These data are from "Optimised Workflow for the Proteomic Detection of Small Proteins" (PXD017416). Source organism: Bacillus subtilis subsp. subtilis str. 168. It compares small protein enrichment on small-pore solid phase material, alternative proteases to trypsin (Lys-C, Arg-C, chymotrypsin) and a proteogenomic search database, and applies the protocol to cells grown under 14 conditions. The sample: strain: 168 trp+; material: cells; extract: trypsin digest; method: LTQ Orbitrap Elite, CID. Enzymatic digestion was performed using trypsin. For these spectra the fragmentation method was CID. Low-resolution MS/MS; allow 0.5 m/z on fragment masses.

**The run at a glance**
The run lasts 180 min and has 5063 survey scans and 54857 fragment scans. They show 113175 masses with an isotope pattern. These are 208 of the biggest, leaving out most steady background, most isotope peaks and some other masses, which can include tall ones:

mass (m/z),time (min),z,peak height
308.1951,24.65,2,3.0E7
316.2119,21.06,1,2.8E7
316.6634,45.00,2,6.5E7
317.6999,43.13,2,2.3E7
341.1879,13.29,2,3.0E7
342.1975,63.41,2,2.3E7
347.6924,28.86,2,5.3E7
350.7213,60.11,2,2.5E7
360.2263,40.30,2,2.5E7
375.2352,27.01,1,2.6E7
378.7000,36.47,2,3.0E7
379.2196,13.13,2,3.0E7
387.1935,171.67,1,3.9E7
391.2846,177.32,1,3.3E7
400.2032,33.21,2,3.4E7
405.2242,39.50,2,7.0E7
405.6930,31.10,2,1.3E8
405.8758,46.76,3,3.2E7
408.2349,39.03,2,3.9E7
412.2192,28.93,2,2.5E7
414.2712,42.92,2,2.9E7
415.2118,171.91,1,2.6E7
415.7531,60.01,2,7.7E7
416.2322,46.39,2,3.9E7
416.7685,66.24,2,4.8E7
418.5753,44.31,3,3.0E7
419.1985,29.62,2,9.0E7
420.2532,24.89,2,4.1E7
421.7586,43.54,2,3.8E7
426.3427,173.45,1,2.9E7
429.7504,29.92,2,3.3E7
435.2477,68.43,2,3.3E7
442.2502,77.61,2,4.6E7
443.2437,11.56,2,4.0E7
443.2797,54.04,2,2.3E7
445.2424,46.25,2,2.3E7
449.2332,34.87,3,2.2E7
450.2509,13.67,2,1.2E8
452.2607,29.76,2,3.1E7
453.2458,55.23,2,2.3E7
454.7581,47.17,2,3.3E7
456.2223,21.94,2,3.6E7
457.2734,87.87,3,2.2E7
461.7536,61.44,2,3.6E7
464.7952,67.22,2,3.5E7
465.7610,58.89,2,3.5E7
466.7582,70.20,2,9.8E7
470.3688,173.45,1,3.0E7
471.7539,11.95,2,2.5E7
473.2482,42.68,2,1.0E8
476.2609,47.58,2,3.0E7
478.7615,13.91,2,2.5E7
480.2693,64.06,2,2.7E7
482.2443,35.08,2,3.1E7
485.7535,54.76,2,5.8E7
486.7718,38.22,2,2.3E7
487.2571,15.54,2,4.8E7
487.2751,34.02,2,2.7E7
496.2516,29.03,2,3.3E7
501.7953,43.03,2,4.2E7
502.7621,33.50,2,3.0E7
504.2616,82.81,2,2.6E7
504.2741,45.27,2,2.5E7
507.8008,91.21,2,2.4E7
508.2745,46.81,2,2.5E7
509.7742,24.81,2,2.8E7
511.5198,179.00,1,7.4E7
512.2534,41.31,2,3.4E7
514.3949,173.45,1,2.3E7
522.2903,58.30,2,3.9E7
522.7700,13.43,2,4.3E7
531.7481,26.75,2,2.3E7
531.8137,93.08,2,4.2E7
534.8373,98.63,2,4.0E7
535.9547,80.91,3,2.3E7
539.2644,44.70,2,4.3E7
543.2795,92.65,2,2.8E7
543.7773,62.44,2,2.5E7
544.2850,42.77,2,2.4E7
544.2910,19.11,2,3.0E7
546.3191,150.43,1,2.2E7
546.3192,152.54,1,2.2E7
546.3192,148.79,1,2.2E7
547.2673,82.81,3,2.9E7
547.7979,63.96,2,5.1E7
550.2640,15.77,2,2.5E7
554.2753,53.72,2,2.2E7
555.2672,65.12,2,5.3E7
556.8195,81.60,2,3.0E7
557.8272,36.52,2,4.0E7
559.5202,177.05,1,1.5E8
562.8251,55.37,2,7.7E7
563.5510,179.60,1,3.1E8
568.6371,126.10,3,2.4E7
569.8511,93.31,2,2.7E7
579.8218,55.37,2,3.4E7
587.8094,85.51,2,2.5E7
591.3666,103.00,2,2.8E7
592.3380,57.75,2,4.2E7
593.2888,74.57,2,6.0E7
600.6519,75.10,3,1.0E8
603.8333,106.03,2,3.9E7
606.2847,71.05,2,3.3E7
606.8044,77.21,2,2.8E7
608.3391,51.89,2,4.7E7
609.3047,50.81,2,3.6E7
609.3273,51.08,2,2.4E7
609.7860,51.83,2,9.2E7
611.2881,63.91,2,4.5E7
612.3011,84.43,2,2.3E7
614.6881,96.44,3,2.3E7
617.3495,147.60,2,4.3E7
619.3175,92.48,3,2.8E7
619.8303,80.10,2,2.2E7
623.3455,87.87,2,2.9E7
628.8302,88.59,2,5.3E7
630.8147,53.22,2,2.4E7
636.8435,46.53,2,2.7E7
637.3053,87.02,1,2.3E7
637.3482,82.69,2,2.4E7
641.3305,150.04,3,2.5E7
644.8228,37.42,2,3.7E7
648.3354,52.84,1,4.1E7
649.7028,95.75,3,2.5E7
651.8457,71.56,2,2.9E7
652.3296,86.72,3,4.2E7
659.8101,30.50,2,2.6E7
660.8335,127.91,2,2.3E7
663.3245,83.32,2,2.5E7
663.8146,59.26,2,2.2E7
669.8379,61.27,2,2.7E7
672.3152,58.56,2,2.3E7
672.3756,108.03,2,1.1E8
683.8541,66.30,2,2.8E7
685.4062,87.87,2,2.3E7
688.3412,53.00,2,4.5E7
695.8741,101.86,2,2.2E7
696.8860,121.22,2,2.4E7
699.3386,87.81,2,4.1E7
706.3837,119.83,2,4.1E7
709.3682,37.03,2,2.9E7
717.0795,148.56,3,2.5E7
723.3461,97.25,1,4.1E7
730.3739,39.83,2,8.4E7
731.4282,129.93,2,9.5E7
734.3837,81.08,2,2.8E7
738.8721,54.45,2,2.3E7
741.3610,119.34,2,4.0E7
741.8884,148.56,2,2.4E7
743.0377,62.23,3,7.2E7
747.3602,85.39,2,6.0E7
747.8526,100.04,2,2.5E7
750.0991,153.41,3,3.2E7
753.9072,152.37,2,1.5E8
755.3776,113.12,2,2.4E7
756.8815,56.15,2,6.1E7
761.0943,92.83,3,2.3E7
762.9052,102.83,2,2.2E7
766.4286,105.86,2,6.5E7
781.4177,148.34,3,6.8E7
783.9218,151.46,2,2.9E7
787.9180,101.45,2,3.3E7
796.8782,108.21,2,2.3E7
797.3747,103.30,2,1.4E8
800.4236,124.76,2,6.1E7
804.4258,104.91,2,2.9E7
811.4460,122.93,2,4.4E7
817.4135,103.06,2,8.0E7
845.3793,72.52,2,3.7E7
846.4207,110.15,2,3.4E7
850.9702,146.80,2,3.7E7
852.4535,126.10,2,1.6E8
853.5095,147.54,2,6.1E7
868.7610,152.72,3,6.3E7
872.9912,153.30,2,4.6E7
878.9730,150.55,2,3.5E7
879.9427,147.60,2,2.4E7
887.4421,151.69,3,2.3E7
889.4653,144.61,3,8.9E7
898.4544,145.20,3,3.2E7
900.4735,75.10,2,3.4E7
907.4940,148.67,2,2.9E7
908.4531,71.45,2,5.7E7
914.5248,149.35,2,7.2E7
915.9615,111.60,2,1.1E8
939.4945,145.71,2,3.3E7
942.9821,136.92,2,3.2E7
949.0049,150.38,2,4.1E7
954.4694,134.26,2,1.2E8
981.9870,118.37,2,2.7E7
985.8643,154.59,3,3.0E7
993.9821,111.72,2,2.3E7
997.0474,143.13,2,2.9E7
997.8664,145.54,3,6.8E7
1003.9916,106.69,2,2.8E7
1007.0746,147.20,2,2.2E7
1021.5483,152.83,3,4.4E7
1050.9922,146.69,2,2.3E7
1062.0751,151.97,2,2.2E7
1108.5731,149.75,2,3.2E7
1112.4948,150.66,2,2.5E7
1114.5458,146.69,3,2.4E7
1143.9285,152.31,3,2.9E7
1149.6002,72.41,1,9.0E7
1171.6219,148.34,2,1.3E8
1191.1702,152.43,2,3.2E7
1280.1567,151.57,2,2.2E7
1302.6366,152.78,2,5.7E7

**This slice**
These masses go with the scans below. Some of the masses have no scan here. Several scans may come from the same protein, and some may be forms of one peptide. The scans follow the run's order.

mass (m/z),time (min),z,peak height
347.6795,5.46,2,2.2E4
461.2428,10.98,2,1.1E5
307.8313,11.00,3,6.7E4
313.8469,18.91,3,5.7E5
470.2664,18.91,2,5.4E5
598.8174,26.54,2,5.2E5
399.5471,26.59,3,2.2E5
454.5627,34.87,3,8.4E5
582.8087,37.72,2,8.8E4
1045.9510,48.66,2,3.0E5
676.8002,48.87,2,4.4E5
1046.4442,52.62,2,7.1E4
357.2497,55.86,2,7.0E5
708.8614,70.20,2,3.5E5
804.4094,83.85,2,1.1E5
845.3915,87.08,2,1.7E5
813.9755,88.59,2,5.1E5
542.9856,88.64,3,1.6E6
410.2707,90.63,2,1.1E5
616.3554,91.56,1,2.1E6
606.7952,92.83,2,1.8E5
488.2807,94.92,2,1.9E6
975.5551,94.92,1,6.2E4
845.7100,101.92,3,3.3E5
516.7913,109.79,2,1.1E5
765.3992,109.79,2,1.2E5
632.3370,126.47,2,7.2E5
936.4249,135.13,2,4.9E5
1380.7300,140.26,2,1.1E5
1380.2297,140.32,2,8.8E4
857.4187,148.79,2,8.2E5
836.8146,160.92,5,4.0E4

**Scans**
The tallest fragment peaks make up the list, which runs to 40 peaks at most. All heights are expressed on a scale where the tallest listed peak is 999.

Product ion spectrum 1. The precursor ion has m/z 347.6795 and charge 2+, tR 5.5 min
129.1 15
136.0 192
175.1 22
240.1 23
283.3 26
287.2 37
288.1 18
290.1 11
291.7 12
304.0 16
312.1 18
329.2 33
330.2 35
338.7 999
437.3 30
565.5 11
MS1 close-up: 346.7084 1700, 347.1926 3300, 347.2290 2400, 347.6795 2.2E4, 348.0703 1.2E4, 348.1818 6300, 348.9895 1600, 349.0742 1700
Identified fragments: none made
Leading candidate: not identified

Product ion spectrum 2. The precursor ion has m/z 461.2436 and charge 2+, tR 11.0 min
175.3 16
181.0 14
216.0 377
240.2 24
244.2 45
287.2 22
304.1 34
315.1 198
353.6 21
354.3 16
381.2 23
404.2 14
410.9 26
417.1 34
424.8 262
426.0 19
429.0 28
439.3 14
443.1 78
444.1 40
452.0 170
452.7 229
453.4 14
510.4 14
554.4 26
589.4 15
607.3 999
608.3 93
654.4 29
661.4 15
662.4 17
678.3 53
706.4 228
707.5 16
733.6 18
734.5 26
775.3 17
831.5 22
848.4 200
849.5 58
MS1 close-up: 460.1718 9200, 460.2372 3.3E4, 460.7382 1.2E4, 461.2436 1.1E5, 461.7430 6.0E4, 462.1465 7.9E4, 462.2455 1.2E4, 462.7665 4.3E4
Identified fragments: y2 +PK = 244.2, y3 +H = 381.2, y5 +PE = 607.3, y5^2 = 304.1, y6 +V = 706.4, y7^2 +N = 410.9, b2 +TN = 216.0, b3 +V = 315.1, b6 +PEH = 678.3, b7 +P = 775.3, a3 = 287.2, precursor-H2O^2 = 452.0, y5 13C = 608.3, y6 13C = 707.5
Leading candidate: TNVPEHPK
ID confidence: confident
Could also be: none in contention

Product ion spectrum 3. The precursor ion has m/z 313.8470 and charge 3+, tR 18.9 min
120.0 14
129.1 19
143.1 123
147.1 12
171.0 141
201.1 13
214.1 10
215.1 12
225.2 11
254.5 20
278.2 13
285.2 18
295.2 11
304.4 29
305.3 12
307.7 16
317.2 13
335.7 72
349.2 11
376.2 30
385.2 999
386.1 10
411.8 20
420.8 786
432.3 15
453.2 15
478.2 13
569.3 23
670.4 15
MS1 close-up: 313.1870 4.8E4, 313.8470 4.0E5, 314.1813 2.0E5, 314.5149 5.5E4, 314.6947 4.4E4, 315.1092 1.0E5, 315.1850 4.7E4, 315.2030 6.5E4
Identified fragments: y5 = 569.3, y6 +T = 670.4, y6^2 = 335.7, y7^2 +V = 385.2, y8^2 +A = 420.8, b2 +VA = 171.0, b5^2 +VTH = 254.5, y7-H2O^2 = 376.2, a2 = 143.1
Leading candidate: VAVTHDLGK
ID confidence: confident
Could also be: none in contention

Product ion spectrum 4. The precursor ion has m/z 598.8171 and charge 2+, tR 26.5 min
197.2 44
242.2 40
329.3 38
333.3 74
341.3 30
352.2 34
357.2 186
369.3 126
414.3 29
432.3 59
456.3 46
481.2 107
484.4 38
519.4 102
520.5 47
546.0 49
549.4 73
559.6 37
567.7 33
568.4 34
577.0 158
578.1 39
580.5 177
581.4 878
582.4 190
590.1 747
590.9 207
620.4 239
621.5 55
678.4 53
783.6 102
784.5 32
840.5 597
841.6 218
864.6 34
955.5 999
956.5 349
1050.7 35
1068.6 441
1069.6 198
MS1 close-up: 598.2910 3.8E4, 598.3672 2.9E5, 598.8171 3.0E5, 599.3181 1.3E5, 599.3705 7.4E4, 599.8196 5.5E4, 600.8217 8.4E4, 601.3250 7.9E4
Identified fragments: y3 +GTR = 333.3, y4 +V = 432.3, y5 +S = 519.4, y6 +T = 620.4, y7 +Y = 783.6, y8 +G = 840.5, y9 +D = 955.5, y10 +I = 1068.6, b2 +KI = 242.2, b3 +D = 357.2, b6 +GYT = 678.4, b8 +SV = 864.6, y10-H2O = 1050.7, a3 = 329.3, a5 = 549.4, precursor-H2O^2 = 590.1, y5 13C = 520.5, y6 13C = 621.5, y7 13C = 784.5, y8 13C = 841.6, y9 13C = 956.5, y10 13C = 1069.6
Leading candidate: KIDGYTSVGTR
ID confidence: confident
Could also be: none in contention

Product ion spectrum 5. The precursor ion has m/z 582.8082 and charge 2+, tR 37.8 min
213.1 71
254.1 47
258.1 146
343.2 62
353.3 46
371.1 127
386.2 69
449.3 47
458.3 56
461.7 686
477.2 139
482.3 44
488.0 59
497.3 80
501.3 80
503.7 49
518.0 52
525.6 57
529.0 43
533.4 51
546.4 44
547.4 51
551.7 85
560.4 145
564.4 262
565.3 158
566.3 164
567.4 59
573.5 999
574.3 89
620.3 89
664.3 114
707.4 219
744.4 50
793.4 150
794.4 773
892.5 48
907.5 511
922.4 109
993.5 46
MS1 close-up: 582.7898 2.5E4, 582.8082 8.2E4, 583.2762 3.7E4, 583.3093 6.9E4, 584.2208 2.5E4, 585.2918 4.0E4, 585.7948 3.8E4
Identified fragments: y5 = 533.4, y6 +S = 620.3, y7 +S = 707.4, y8 +S = 794.4, y9 +I = 907.5, y10^2 +V = 503.7, b3 +TGV = 258.1, b4 +I = 371.1, b5 +S = 458.3, b4-H2O = 353.3, a4 = 343.2, precursor-H2O^2 = 573.5
Leading candidate: TGVISSSSIGEK
ID confidence: confident
Could also be: none in contention

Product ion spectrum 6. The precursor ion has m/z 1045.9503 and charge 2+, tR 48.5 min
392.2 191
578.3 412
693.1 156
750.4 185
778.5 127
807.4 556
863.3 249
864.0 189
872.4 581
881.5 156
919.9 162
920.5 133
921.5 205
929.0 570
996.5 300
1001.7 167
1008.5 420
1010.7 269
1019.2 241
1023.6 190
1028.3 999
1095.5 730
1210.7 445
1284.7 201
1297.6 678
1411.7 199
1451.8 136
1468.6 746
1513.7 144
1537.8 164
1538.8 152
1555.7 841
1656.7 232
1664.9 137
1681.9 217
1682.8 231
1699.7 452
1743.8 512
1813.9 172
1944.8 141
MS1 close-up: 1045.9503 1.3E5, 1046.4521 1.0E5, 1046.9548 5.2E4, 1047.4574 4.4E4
Identified fragments: y3 +NMK = 392.2, y5 +SV = 578.3, y7 +GD = 750.4, y8 +G = 807.4, y9 +N = 921.5, y10 +S = 1008.5, y11 +S = 1095.5, y12 +D = 1210.7, y13 +S = 1297.6, y14 +N = 1411.7, y15 +G = 1468.6, y16 +S = 1555.7, y16^2 = 778.5, y17 +T = 1656.7, y18 +S = 1743.8, y18^2 = 872.4, y19^2 +I = 929.0, b9 = 881.5, b10 +D = 996.5, b13 +SSN = 1284.7, b16 +GGD = 1513.7, b18 +SV = 1699.7, b19 +N = 1813.9, b20 +M = 1944.8, y19-H2O^2 = 919.9, b9-H2O or y18-H2O^2 = 863.3
Leading candidate: YAISTSGNSDSSNGGDSVNMK
ID confidence: confident
Could also be: none in contention

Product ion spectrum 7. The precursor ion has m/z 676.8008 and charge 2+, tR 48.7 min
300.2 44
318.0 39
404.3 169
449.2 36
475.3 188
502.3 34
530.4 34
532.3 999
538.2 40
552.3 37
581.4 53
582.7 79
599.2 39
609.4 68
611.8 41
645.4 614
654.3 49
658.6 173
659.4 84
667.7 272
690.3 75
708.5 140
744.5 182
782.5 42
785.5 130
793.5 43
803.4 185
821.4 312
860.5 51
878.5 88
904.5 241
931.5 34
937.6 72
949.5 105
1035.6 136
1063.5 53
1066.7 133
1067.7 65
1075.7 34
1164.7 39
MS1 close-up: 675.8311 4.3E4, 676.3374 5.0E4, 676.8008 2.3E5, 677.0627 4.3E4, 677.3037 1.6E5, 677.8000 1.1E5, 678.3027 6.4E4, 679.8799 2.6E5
Identified fragments: y3 +NDR = 404.3, y4 +A = 475.3, y5 +G = 532.3, y6 +I = 645.4, y7 +V = 744.5, y8 +C(+57.02) = 904.5, y9 +M = 1035.6, y10 +E = 1164.7, b4 = 449.2, b5 +C(+57.02) = 609.4, b6 +V = 708.5, b7 +I = 821.4, b8 +G = 878.5, b9 +A = 949.5, b10 +N = 1063.5, b3-H2O = 300.2, b6-H2O = 690.3, b7-H2O = 803.4, b8-H2O = 860.5, b9-H2O = 931.5, a5 = 581.4, a7 = 793.5, precursor-H2O^2 = 667.7
Leading candidate: STEMC(+57.02)VIGANDR
ID confidence: confident
Could also be: none in contention

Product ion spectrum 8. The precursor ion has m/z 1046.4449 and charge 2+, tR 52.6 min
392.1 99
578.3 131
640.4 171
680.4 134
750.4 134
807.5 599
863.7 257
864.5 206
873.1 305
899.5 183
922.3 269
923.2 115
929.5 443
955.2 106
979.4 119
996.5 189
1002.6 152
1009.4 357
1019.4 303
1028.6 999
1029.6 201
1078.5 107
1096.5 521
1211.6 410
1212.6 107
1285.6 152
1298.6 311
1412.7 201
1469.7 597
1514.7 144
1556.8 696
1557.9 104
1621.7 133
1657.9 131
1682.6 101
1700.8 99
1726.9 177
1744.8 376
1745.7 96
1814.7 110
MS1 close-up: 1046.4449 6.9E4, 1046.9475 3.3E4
Against scan 6, the neutral mass is about 0.99 Da heavier. Shared peaks include scan 6's b10, y3, y5, y7, y8 and y19^2.
Identified fragments: y3 +NMK = 392.1, y5 +SV = 578.3, y7 +GD = 750.4, y8 +G = 807.5, y9 +N(+0.98) = 922.3, y10 +S = 1009.4, y11 +S = 1096.5, y12 +D = 1211.6, y13 +S = 1298.6, y14 +N = 1412.7, y15 +G = 1469.7, y16 +S = 1556.8, y17 +T = 1657.9, y18 +S = 1744.8, y18^2 = 873.1, y19^2 +I = 929.5, b7 = 680.4, b10 +NSD = 996.5, b13 +SSN(+0.98) = 1285.6, b16 +GGD = 1514.7, b18 +SV = 1700.8, y11-H2O = 1078.5, b10-NH3 = 979.4, y9 13C = 923.2, y12 13C = 1212.6, y16 13C = 1557.9, y18 13C = 1745.7
Leading candidate: YAISTSGNSDSSN(+0.98)GGDSVNMK
ID confidence: confident
Could also be: none in contention

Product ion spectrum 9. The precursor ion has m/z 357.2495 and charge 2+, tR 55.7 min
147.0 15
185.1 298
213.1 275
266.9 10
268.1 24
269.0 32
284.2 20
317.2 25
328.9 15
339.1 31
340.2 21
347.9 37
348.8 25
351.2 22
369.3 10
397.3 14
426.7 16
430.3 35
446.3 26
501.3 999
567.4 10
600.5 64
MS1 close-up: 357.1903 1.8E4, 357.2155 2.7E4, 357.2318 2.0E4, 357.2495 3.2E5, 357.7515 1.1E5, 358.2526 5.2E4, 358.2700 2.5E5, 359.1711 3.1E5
Identified fragments: y3 +GIK = 317.2, y4 +L = 430.3, y5 +A = 501.3, y6 +V = 600.5, b2 +LV = 213.1, b3 +A = 284.2, b4 +L = 397.3, b6 +GI = 567.4, a2 = 185.1
Leading candidate: LVALGIK
ID confidence: confident
Could also be: none in contention

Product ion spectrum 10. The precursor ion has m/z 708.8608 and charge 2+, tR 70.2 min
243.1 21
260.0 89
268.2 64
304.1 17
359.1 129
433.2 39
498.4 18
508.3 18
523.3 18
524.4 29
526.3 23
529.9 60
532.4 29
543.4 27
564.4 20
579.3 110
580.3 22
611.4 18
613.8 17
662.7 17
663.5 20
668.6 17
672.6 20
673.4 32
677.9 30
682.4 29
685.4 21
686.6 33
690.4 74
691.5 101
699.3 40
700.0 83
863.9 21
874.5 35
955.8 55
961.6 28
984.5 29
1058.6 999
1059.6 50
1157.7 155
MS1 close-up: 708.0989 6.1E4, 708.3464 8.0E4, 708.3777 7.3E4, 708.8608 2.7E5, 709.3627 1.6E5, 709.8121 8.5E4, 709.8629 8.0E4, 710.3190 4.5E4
Identified fragments: y2 +ER = 304.1, y3 +E = 433.2, y4 +V = 532.4, y8 = 874.5, y9 +S = 961.6, y10 +P = 1058.6, y10^2 = 529.9, y11 +V = 1157.7, y11^2 = 579.3, b2 +VC(+57.02) = 260.0, b3 +V = 359.1, b5 +PS = 543.4, b10 = 984.5, y6-H2O = 686.6, b2-NH3 = 243.1, b5-NH3 = 526.3, a7 = 685.4, precursor-H2O^2 = 700.0, y10 13C = 1059.6
Leading candidate: VC(+57.02)VPSGITAVEER
ID confidence: confident
Could also be: none in contention

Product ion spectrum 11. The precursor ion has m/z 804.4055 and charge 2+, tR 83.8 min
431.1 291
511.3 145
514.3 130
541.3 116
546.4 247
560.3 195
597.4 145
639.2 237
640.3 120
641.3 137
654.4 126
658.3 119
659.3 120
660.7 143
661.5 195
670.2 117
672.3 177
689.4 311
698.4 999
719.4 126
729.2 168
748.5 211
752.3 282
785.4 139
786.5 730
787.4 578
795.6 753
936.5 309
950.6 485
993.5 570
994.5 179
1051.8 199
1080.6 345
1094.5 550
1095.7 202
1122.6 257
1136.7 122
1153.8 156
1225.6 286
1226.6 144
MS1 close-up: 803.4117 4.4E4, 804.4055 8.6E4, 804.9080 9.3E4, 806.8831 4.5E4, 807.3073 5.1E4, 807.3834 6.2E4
Identified fragments: y6 = 546.4, y7 +D = 661.5, y8 +S = 748.5, y10 +MG = 936.5, y11 +G = 993.5, y12 +T = 1094.5, y13 +M = 1225.6, y15^2 +VI = 719.4, b5 = 514.3, b7 +TG = 672.3, b6-H2O = 597.4, b7-H2O = 654.4, b8-H2O = 785.4, precursor-H2O^2 = 795.6, y11 13C = 994.5, y12 13C = 1095.7, y13 13C = 1226.6
Leading candidate: VAVIMTGMGSDGTAGLK
ID confidence: fairly confident
Could also be: none in contention

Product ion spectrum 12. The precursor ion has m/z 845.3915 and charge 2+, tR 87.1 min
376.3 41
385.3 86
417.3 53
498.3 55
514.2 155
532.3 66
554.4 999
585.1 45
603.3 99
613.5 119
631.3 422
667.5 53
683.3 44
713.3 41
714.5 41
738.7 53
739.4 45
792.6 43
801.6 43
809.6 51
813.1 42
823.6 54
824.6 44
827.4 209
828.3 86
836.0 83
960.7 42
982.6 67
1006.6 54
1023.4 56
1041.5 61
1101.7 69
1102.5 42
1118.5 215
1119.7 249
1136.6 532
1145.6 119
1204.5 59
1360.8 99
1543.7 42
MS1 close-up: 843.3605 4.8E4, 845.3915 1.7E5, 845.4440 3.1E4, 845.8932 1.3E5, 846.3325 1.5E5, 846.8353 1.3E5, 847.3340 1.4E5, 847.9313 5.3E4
Identified fragments: y4 = 554.4, y5 +I = 667.5, y6 +A = 738.7, y8 +ED = 982.6, y9 +Y = 1145.6, y11 +SQ = 1360.8, b4 = 417.3, b9 = 1023.4, b10 +I = 1136.6, b13 +PYF = 1543.7, b9-NH3 = 1006.6, b10-H2O = 1118.5, b10-NH3 = 1119.7
Leading candidate: NSQSQYEDAIPYFK
ID confidence: confident
Could also be: none in contention

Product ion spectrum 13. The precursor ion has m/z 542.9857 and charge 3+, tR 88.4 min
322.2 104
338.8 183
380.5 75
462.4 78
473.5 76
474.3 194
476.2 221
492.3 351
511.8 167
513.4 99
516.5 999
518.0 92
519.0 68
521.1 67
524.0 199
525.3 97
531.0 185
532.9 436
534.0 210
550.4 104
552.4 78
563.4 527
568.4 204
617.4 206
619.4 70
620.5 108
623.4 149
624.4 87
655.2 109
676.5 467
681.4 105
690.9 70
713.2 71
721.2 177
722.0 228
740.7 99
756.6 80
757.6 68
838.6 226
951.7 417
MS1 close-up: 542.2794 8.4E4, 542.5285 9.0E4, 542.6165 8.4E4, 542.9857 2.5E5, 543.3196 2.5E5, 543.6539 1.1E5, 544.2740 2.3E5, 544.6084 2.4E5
Identified fragments: y4 = 492.3, y5 +A = 563.4, y6 +I = 676.5, y6^2 = 338.8, y13^2 = 722.0, b5 = 513.4, b8 +PDL = 838.6, b9 +I = 951.7, b10^2 +I = 532.9, b11^2 +A = 568.4, y4-H2O = 474.3, y13-H2O^2 = 713.2, b10-H2O^2 = 524.0
Leading candidate: IASLKPDLIIADTTR
ID confidence: confident
Could also be: none in contention

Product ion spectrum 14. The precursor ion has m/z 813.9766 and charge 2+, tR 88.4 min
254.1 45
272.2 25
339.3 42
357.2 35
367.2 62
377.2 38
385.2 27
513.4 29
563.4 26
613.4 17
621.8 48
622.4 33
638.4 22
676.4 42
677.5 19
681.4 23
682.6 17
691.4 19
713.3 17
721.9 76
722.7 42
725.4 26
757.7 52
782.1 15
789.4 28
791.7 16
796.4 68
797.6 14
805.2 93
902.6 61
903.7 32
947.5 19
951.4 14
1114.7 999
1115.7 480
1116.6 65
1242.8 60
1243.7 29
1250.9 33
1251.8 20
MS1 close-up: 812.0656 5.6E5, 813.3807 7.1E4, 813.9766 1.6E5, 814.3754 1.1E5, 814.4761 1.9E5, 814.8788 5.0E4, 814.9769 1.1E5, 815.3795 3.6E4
Same neutral mass as scan 13, at another charge and at about the same time. The peaks in common include scan 13's b5, y5, y6 and y13^2.
Identified fragments: y3 +TTR = 377.2, y5 +AD = 563.4, y6 +I = 676.4, y7 +I = 789.4, y8 +L = 902.6, y10 +PD = 1114.7, y11 +K = 1242.8, y11^2 = 621.8, y13^2 +SL = 721.9, y14^2 +A = 757.7, b3 +IAS = 272.2, b4 +L = 385.2, b5 +K = 513.4, b7 +PD = 725.4, b12 = 1250.9, b3-H2O = 254.1, b4-H2O = 367.2, precursor-H2O^2 = 805.2, y6 13C = 677.5, y8 13C = 903.7, y10 13C = 1115.7, y11 13C = 1243.7, b12 13C = 1251.8
Leading candidate: IASLKPDLIIADTTR
ID confidence: confident
Could also be: none in contention

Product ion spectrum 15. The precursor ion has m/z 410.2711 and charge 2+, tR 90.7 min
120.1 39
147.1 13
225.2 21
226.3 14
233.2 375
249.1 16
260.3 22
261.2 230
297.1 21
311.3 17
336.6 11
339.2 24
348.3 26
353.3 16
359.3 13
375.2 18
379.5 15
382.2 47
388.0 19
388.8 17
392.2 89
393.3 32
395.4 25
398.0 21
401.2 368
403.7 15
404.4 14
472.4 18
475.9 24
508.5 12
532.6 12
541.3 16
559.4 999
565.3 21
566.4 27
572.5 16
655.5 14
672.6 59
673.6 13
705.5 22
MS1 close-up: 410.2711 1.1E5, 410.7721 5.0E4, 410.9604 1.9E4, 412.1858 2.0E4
Identified fragments: y2 +LK = 260.3, y5 +SLV = 559.4, y6 +L = 672.6, b2 +FL = 261.2, b3 +S = 348.3, a2 = 233.2, precursor-H2O^2 = 401.2
Leading candidate: FLSLVLK
ID confidence: confident
Could also be: none in contention

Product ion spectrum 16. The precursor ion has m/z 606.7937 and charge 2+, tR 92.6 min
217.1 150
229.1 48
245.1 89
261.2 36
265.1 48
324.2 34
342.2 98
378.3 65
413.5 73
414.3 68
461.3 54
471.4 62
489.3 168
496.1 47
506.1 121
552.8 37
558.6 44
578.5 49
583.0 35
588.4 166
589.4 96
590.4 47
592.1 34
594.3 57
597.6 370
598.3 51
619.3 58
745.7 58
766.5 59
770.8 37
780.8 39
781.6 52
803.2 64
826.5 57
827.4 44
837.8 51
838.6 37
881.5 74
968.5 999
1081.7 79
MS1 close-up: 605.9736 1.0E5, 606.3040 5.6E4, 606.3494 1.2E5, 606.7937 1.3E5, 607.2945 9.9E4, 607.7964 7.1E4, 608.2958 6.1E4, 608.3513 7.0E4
Identified fragments: y4 = 506.1, y5 +L = 619.3, y6 +F = 766.5, y7 +D = 881.5, y8 +S = 968.5, y9 +I = 1081.7, b2 +MI = 245.1, b5 +SDF = 594.3, y4-NH3 = 489.3, a2 = 217.1, precursor-H2O^2 = 597.6
Leading candidate: MISDFLTEEK
ID confidence: confident
Could also be: none in contention

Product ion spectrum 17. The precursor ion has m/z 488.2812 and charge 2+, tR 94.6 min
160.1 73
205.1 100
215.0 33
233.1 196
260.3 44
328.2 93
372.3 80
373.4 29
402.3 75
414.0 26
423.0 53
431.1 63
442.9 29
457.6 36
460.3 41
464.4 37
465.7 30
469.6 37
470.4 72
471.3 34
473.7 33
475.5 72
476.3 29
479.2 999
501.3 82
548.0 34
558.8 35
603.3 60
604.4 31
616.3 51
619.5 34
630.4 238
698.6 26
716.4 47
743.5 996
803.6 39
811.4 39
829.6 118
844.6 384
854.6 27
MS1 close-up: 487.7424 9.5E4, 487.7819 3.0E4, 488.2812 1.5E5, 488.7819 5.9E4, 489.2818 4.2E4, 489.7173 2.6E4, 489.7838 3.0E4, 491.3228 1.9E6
Identified fragments: y2 +LK = 260.3, y4 +QL = 501.3, y5 +E = 630.4, y6 +L = 743.5, y6^2 = 372.3, y7 +T = 844.6, b2 +MT = 233.1, b5 +LEQ = 603.3, b6 +L = 716.4, b7 +L = 829.6, b2-H2O = 215.0, b3-H2O = 328.2, b7-H2O = 811.4, a2 = 205.1, precursor-H2O^2 = 479.2, b5 13C = 604.4
Leading candidate: MTLEQLLK
ID confidence: confident
Could also be: none in contention

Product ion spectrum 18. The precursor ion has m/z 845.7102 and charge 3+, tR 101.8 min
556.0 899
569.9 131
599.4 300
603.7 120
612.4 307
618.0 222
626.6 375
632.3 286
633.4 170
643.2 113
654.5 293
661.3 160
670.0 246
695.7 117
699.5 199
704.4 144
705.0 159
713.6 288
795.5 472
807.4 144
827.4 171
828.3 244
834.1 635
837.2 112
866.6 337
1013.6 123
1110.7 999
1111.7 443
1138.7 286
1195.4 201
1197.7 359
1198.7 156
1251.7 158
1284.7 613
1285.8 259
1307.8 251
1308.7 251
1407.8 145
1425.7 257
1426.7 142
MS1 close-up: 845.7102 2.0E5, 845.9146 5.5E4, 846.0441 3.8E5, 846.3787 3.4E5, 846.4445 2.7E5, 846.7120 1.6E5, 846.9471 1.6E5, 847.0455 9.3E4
Identified fragments: y7 = 795.5, y8 +A = 866.6, y9 +F = 1013.6, y10 +P = 1110.7, y10^2 = 556.0, y11 +S = 1197.7, y11^2 = 599.4, y12 +S = 1284.7, y12^2 = 643.2, y13^2 +I = 699.5, b9^2 = 569.9, b10 +I = 1251.7, b10^2 = 626.6, b11^2 +S = 670.0, b12 +S = 1425.7, b12^2 = 713.6, b21^2 = 1195.4, b12-H2O^2 = 704.4, b20^2 or b9 = 1138.7, y10 13C = 1111.7, y11 13C = 1198.7, y12 13C = 1285.8, b12 13C = 1426.7
Leading candidate: EDGVHYYC(+57.02)NISSPFAYDGEAIK
ID confidence: fairly confident
Could also be: none in contention

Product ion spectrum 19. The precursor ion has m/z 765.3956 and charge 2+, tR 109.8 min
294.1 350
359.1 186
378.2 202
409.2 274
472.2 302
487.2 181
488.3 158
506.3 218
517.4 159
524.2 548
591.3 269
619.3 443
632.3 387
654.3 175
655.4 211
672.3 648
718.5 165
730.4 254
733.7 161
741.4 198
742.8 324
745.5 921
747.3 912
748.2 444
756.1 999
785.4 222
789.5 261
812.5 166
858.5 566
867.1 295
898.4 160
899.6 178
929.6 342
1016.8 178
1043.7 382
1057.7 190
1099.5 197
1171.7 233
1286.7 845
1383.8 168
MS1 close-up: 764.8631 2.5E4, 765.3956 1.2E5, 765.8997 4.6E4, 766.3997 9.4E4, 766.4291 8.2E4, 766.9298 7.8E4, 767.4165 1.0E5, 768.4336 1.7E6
Identified fragments: y4 = 517.4, y5 +D = 632.3, y6 +L = 745.5, y7 +I = 858.5, y8 +A = 929.6, y9 +N = 1043.7, y11 +GA = 1171.7, y12 +D = 1286.7, b3 +(+57.02)-SVD = 359.1, b5 +GA = 487.2, b7 +NA = 672.3, b8 +I = 785.4, b13 = 1383.8, b7-H2O = 654.3, b7-NH3 = 655.4, precursor-H2O^2 = 756.1
Leading candidate: (+57.02)-SVDGANAILDELQK
ID confidence: leaning
Could also be: none in contention

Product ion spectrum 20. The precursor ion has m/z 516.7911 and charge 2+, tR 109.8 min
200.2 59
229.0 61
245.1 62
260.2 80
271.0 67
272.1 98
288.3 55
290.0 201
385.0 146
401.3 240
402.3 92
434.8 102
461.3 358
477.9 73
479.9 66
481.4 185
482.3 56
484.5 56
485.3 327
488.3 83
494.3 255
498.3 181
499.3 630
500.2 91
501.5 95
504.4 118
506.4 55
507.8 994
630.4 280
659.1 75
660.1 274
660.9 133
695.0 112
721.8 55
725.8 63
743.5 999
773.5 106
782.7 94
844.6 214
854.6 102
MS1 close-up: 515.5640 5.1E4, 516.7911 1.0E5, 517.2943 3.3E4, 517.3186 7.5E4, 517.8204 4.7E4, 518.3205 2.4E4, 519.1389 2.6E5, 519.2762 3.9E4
Compared with scan 17, this peptide measures about 57.02 Da heavier. The peaks in common include that scan's y2, y4, y5, y6 and y7. Shifted by that mass: that scan's b2 to 290.0, b6 to 773.5.
Identified fragments: y2 +LK = 260.2, y4 +QL = 501.5, y5 +E = 630.4, y6 +L = 743.5, y7 +T = 844.6, b2 +(+57.02)-MT = 290.0, b6 = 773.5, y4-NH3 = 484.5, b2-H2O = 272.1, b3-H2O = 385.0, precursor-H2O^2 = 507.8
Leading candidate: (+57.02)-MTLEQLLK
ID confidence: leaning
Could also be: M(+57.02)TLEQLLK, doubtful
Too few site-determining ions to place the modification firmly.

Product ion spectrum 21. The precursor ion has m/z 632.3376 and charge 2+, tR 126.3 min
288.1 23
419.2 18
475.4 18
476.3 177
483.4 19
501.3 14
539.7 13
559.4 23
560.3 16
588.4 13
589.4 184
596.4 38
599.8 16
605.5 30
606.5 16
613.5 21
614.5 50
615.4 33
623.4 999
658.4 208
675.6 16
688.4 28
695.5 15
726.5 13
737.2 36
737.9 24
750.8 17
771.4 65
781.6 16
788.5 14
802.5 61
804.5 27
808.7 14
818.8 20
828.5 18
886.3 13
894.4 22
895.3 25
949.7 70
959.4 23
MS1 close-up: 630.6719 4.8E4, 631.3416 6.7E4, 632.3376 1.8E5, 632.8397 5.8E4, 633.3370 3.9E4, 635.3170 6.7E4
Identified fragments: y2 +LR = 288.1, y4 +GM = 476.3, y5 +I = 589.4, y6 +V = 688.4, y7 +N = 802.5, y8 +F = 949.7, b4-NH3 = 559.4, b5-NH3 = 658.4, b6-NH3 = 771.4, b8-NH3 = 959.4, precursor-H2O^2 = 623.4
Leading candidate: QWFNVIGMLR
ID confidence: confident
Could also be: none in contention

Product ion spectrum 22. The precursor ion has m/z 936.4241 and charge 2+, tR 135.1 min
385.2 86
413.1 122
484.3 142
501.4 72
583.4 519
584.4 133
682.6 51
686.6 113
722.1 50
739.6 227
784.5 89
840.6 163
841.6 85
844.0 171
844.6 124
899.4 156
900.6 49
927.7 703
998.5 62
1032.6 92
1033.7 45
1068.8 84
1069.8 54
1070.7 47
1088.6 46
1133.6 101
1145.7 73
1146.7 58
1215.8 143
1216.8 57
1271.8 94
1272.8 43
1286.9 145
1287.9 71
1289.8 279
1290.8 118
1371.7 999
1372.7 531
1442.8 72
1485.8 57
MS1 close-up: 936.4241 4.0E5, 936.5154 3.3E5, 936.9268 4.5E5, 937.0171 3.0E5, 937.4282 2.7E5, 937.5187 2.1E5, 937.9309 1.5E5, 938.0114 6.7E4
Identified fragments: y5 = 784.5, y6 +D = 899.4, y7 +V = 998.5, y8 +F = 1145.7, y10 +PE = 1371.7, y10^2 = 686.6, y11 +A = 1442.8, y11^2 = 722.1, y13^2 +PF = 844.0, b5 = 501.4, b10 = 1088.6, b4-NH3 = 413.1, b5-NH3 = 484.3, precursor-H2O^2 = 927.7, y6 13C = 900.6, y8 13C = 1146.7, y10 13C = 1372.7
Leading candidate: QGPFAPEFVDMWYER
ID confidence: confident
Could also be: none in contention

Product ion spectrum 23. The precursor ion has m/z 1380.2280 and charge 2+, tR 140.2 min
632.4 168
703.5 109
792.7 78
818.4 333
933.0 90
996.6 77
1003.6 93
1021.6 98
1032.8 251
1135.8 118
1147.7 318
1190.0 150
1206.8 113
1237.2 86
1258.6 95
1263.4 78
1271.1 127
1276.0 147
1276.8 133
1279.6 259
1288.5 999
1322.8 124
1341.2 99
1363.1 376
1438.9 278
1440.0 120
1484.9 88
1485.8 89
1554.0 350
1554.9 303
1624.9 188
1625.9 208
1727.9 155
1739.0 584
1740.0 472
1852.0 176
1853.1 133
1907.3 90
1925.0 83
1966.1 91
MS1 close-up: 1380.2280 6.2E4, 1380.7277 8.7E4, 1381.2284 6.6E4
Identified fragments: y6 = 632.4, y7 +A = 703.5, y8 +D = 818.4, y10 +TI = 1032.8, y11 +D = 1147.7, y12 +Q = 1276.0, y13 +Y = 1438.9, y14 +D = 1554.0, y15 +A = 1624.9, y16 +N = 1739.0, y17 +L = 1852.0, y18 +N = 1966.1, y24^2 = 1288.5, b10 = 1021.6, b11 +N = 1135.8, b12 +A = 1206.8, b14 +DY = 1484.9, b16 +QD = 1727.9, y12-NH3 = 1258.6, b10-H2O = 1003.6, b18-NH3 = 1925.0, y13 13C = 1440.0, b14 13C = 1485.8, y14 13C = 1554.9, y15 13C = 1625.9, y16 13C = 1740.0, y17 13C = 1853.1
Leading candidate: IAPTIALNNLNADYQDTIDASLTIAK
ID confidence: confident
Could also be: none in contention

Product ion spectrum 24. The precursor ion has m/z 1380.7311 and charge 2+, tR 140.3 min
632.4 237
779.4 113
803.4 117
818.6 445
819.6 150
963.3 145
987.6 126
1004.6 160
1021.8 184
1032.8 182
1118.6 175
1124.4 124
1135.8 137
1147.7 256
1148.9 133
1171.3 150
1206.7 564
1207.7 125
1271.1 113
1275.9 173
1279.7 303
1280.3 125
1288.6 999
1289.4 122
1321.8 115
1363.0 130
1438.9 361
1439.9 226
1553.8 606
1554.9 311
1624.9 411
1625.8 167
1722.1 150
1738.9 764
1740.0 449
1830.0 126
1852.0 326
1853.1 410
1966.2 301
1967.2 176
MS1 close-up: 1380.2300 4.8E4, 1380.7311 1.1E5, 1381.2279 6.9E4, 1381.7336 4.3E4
Identified fragments: y6 = 632.4, y8 +DA = 818.6, y10 +TI = 1032.8, y11 +D = 1147.7, y12 +Q = 1275.9, y13 +Y = 1438.9, y14 +D = 1553.8, y15 +A = 1624.9, y16 +N = 1738.9, y17 +L = 1852.0, y18 +N = 1966.2, y24^2 = 1288.6, b10 = 1021.8, b11 +N = 1135.8, b12 +A = 1206.7, b13 +D = 1321.8, b10-NH3 = 1004.6, b11-NH3 = 1118.6, y8 13C = 819.6, b12 13C = 1207.7, y13 13C = 1439.9, y14 13C = 1554.9, y15 13C = 1625.8, y16 13C = 1740.0, y17 13C = 1853.1, y18 13C = 1967.2
Leading candidate: IAPTIALNNLNADYQDTIDASLTIAK at M+1
ID confidence: fairly confident
Could also be: none in contention

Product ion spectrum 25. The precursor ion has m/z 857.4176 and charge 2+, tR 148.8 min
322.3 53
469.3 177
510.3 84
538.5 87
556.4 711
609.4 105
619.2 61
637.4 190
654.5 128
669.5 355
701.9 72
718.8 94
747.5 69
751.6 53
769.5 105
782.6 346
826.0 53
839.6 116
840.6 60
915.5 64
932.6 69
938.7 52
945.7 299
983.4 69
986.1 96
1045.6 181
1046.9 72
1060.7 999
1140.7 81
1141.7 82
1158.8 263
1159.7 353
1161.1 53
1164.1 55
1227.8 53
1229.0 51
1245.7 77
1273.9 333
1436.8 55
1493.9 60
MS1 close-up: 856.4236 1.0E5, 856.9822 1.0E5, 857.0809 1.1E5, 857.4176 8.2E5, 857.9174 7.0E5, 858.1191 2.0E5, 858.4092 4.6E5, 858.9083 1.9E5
Identified fragments: y2 +FR = 322.3, y3 +F = 469.3, y4 +S = 556.4, y5 +L = 669.5, y6 +L = 782.6, y7 +Y = 945.7, y8 +D = 1060.7, y9 +V = 1159.7, y10 +N = 1273.9, y11 +Y = 1436.8, y11^2 = 718.8, y12 +G = 1493.9, y12^2 = 747.5, b6 = 654.5, b7 +D = 769.5, b8 +Y = 932.6, b9 +L = 1045.6, b10 +L = 1158.8, b11 +S = 1245.7, b6-NH3 = 637.4, b7-H2O = 751.6, b8-NH3 = 915.5, b10-H2O = 1140.7, b10-NH3 = 1141.7, b11-H2O = 1227.8, y4-H2O or b5-NH3 = 538.5
Leading candidate: GYGYNVDYLLSFFR
ID confidence: confident
Could also be: none in contention

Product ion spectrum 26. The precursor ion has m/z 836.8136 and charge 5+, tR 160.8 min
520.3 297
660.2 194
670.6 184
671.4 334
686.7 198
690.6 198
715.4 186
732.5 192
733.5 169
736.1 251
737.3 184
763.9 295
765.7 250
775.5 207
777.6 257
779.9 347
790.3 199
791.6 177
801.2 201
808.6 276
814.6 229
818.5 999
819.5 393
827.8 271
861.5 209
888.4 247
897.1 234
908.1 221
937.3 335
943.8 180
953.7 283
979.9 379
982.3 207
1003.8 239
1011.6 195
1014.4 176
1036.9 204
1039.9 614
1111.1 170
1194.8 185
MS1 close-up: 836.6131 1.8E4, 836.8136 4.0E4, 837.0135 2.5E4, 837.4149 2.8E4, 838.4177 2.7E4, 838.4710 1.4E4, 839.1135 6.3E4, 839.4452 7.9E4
Identified fragments: none made
Leading candidate: unidentified

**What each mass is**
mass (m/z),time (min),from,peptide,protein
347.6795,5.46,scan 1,no label,-
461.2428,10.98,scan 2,TNVPEHPK,yhfQ
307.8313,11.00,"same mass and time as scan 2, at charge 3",TNVPEHPK,yhfQ
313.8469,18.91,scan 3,VAVTHDLGK,yhfQ
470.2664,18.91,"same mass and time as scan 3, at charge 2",VAVTHDLGK,yhfQ
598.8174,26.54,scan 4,KIDGYTSVGTR,yhfQ
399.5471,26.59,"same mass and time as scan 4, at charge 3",KIDGYTSVGTR,yhfQ
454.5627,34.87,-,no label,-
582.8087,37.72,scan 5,TGVISSSSIGEK,rapF
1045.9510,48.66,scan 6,YAISTSGNSDSSNGGDSVNMK,yhfQ
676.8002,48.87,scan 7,STEMC(+57.02)VIGANDR,ygaC
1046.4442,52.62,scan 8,YAISTSGNSDSSN(+0.98)GGDSVNMK,yhfQ
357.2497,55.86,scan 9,LVALGIK,rex
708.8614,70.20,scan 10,VC(+57.02)VPSGITAVEER,mreB
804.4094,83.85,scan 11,VAVIMTGMGSDGTAGLK,cheB
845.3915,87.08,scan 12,NSQSQYEDAIPYFK,rapF
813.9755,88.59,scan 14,IASLKPDLIIADTTR,yhfQ
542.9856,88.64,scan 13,IASLKPDLIIADTTR,yhfQ
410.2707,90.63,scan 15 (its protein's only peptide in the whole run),FLSLVLK,gluP (rests on one peptide)
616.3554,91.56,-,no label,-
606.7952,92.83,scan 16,MISDFLTEEK,cheB
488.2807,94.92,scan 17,MTLEQLLK,yhfQ
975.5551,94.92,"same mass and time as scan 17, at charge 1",MTLEQLLK,yhfQ
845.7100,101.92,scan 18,EDGVHYYC(+57.02)NISSPFAYDGEAIK,ygaC
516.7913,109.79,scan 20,(+57.02)-MTLEQLLK (site uncertain),yhfQ
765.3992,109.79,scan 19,(+57.02)-SVDGANAILDELQK (uncertain),"yhfQ, if the peptide is right"
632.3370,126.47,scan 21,QWFNVIGMLR,ygaC
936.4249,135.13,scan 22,QGPFAPEFVDMWYER,ygaC
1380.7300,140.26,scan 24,IAPTIALNNLNADYQDTIDASLTIAK at M+1,yhfQ
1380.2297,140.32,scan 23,IAPTIALNNLNADYQDTIDASLTIAK,yhfQ
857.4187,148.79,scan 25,GYGYNVDYLLSFFR,rex
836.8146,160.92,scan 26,no label,-

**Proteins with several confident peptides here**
- Scans 2, 3, 4, 6, 8, 13, 14, 17, 20, 23 and 24: 7 peptides of Putative ABC transporter substrate-binding lipoprotein YhfQ (yhfQ, C0SP94). These scans cover residues 34-50, 90-100, 108-122, 133-158 and 221-249 of its 323 residues. Scan 19 may belong here too.
- Scans 5 and 12: 2 peptides of Regulatory protein RapF (rapF, P71002). These scans cover residues 2-13 and 233-246 of its 381 residues.
- Scans 7, 18, 21 and 22: 4 peptides of Nucleoside triphosphate/diphosphate phosphatase (ygaC, Q796Z1). These scans cover residues 33-44, 69-100 and 156-170 of its 176 residues.
- Scans 9 and 25: 2 peptides of Redox-sensing transcriptional repressor Rex (rex, O05521). These scans cover residues 64-77 and 165-171 of its 215 residues.
- Scans 11 and 16: 2 peptides of Protein-glutamate methylesterase/protein-glutamine glutaminase (cheB, Q05522). These scans cover residues 16-25 and 286-302 of its 357 residues.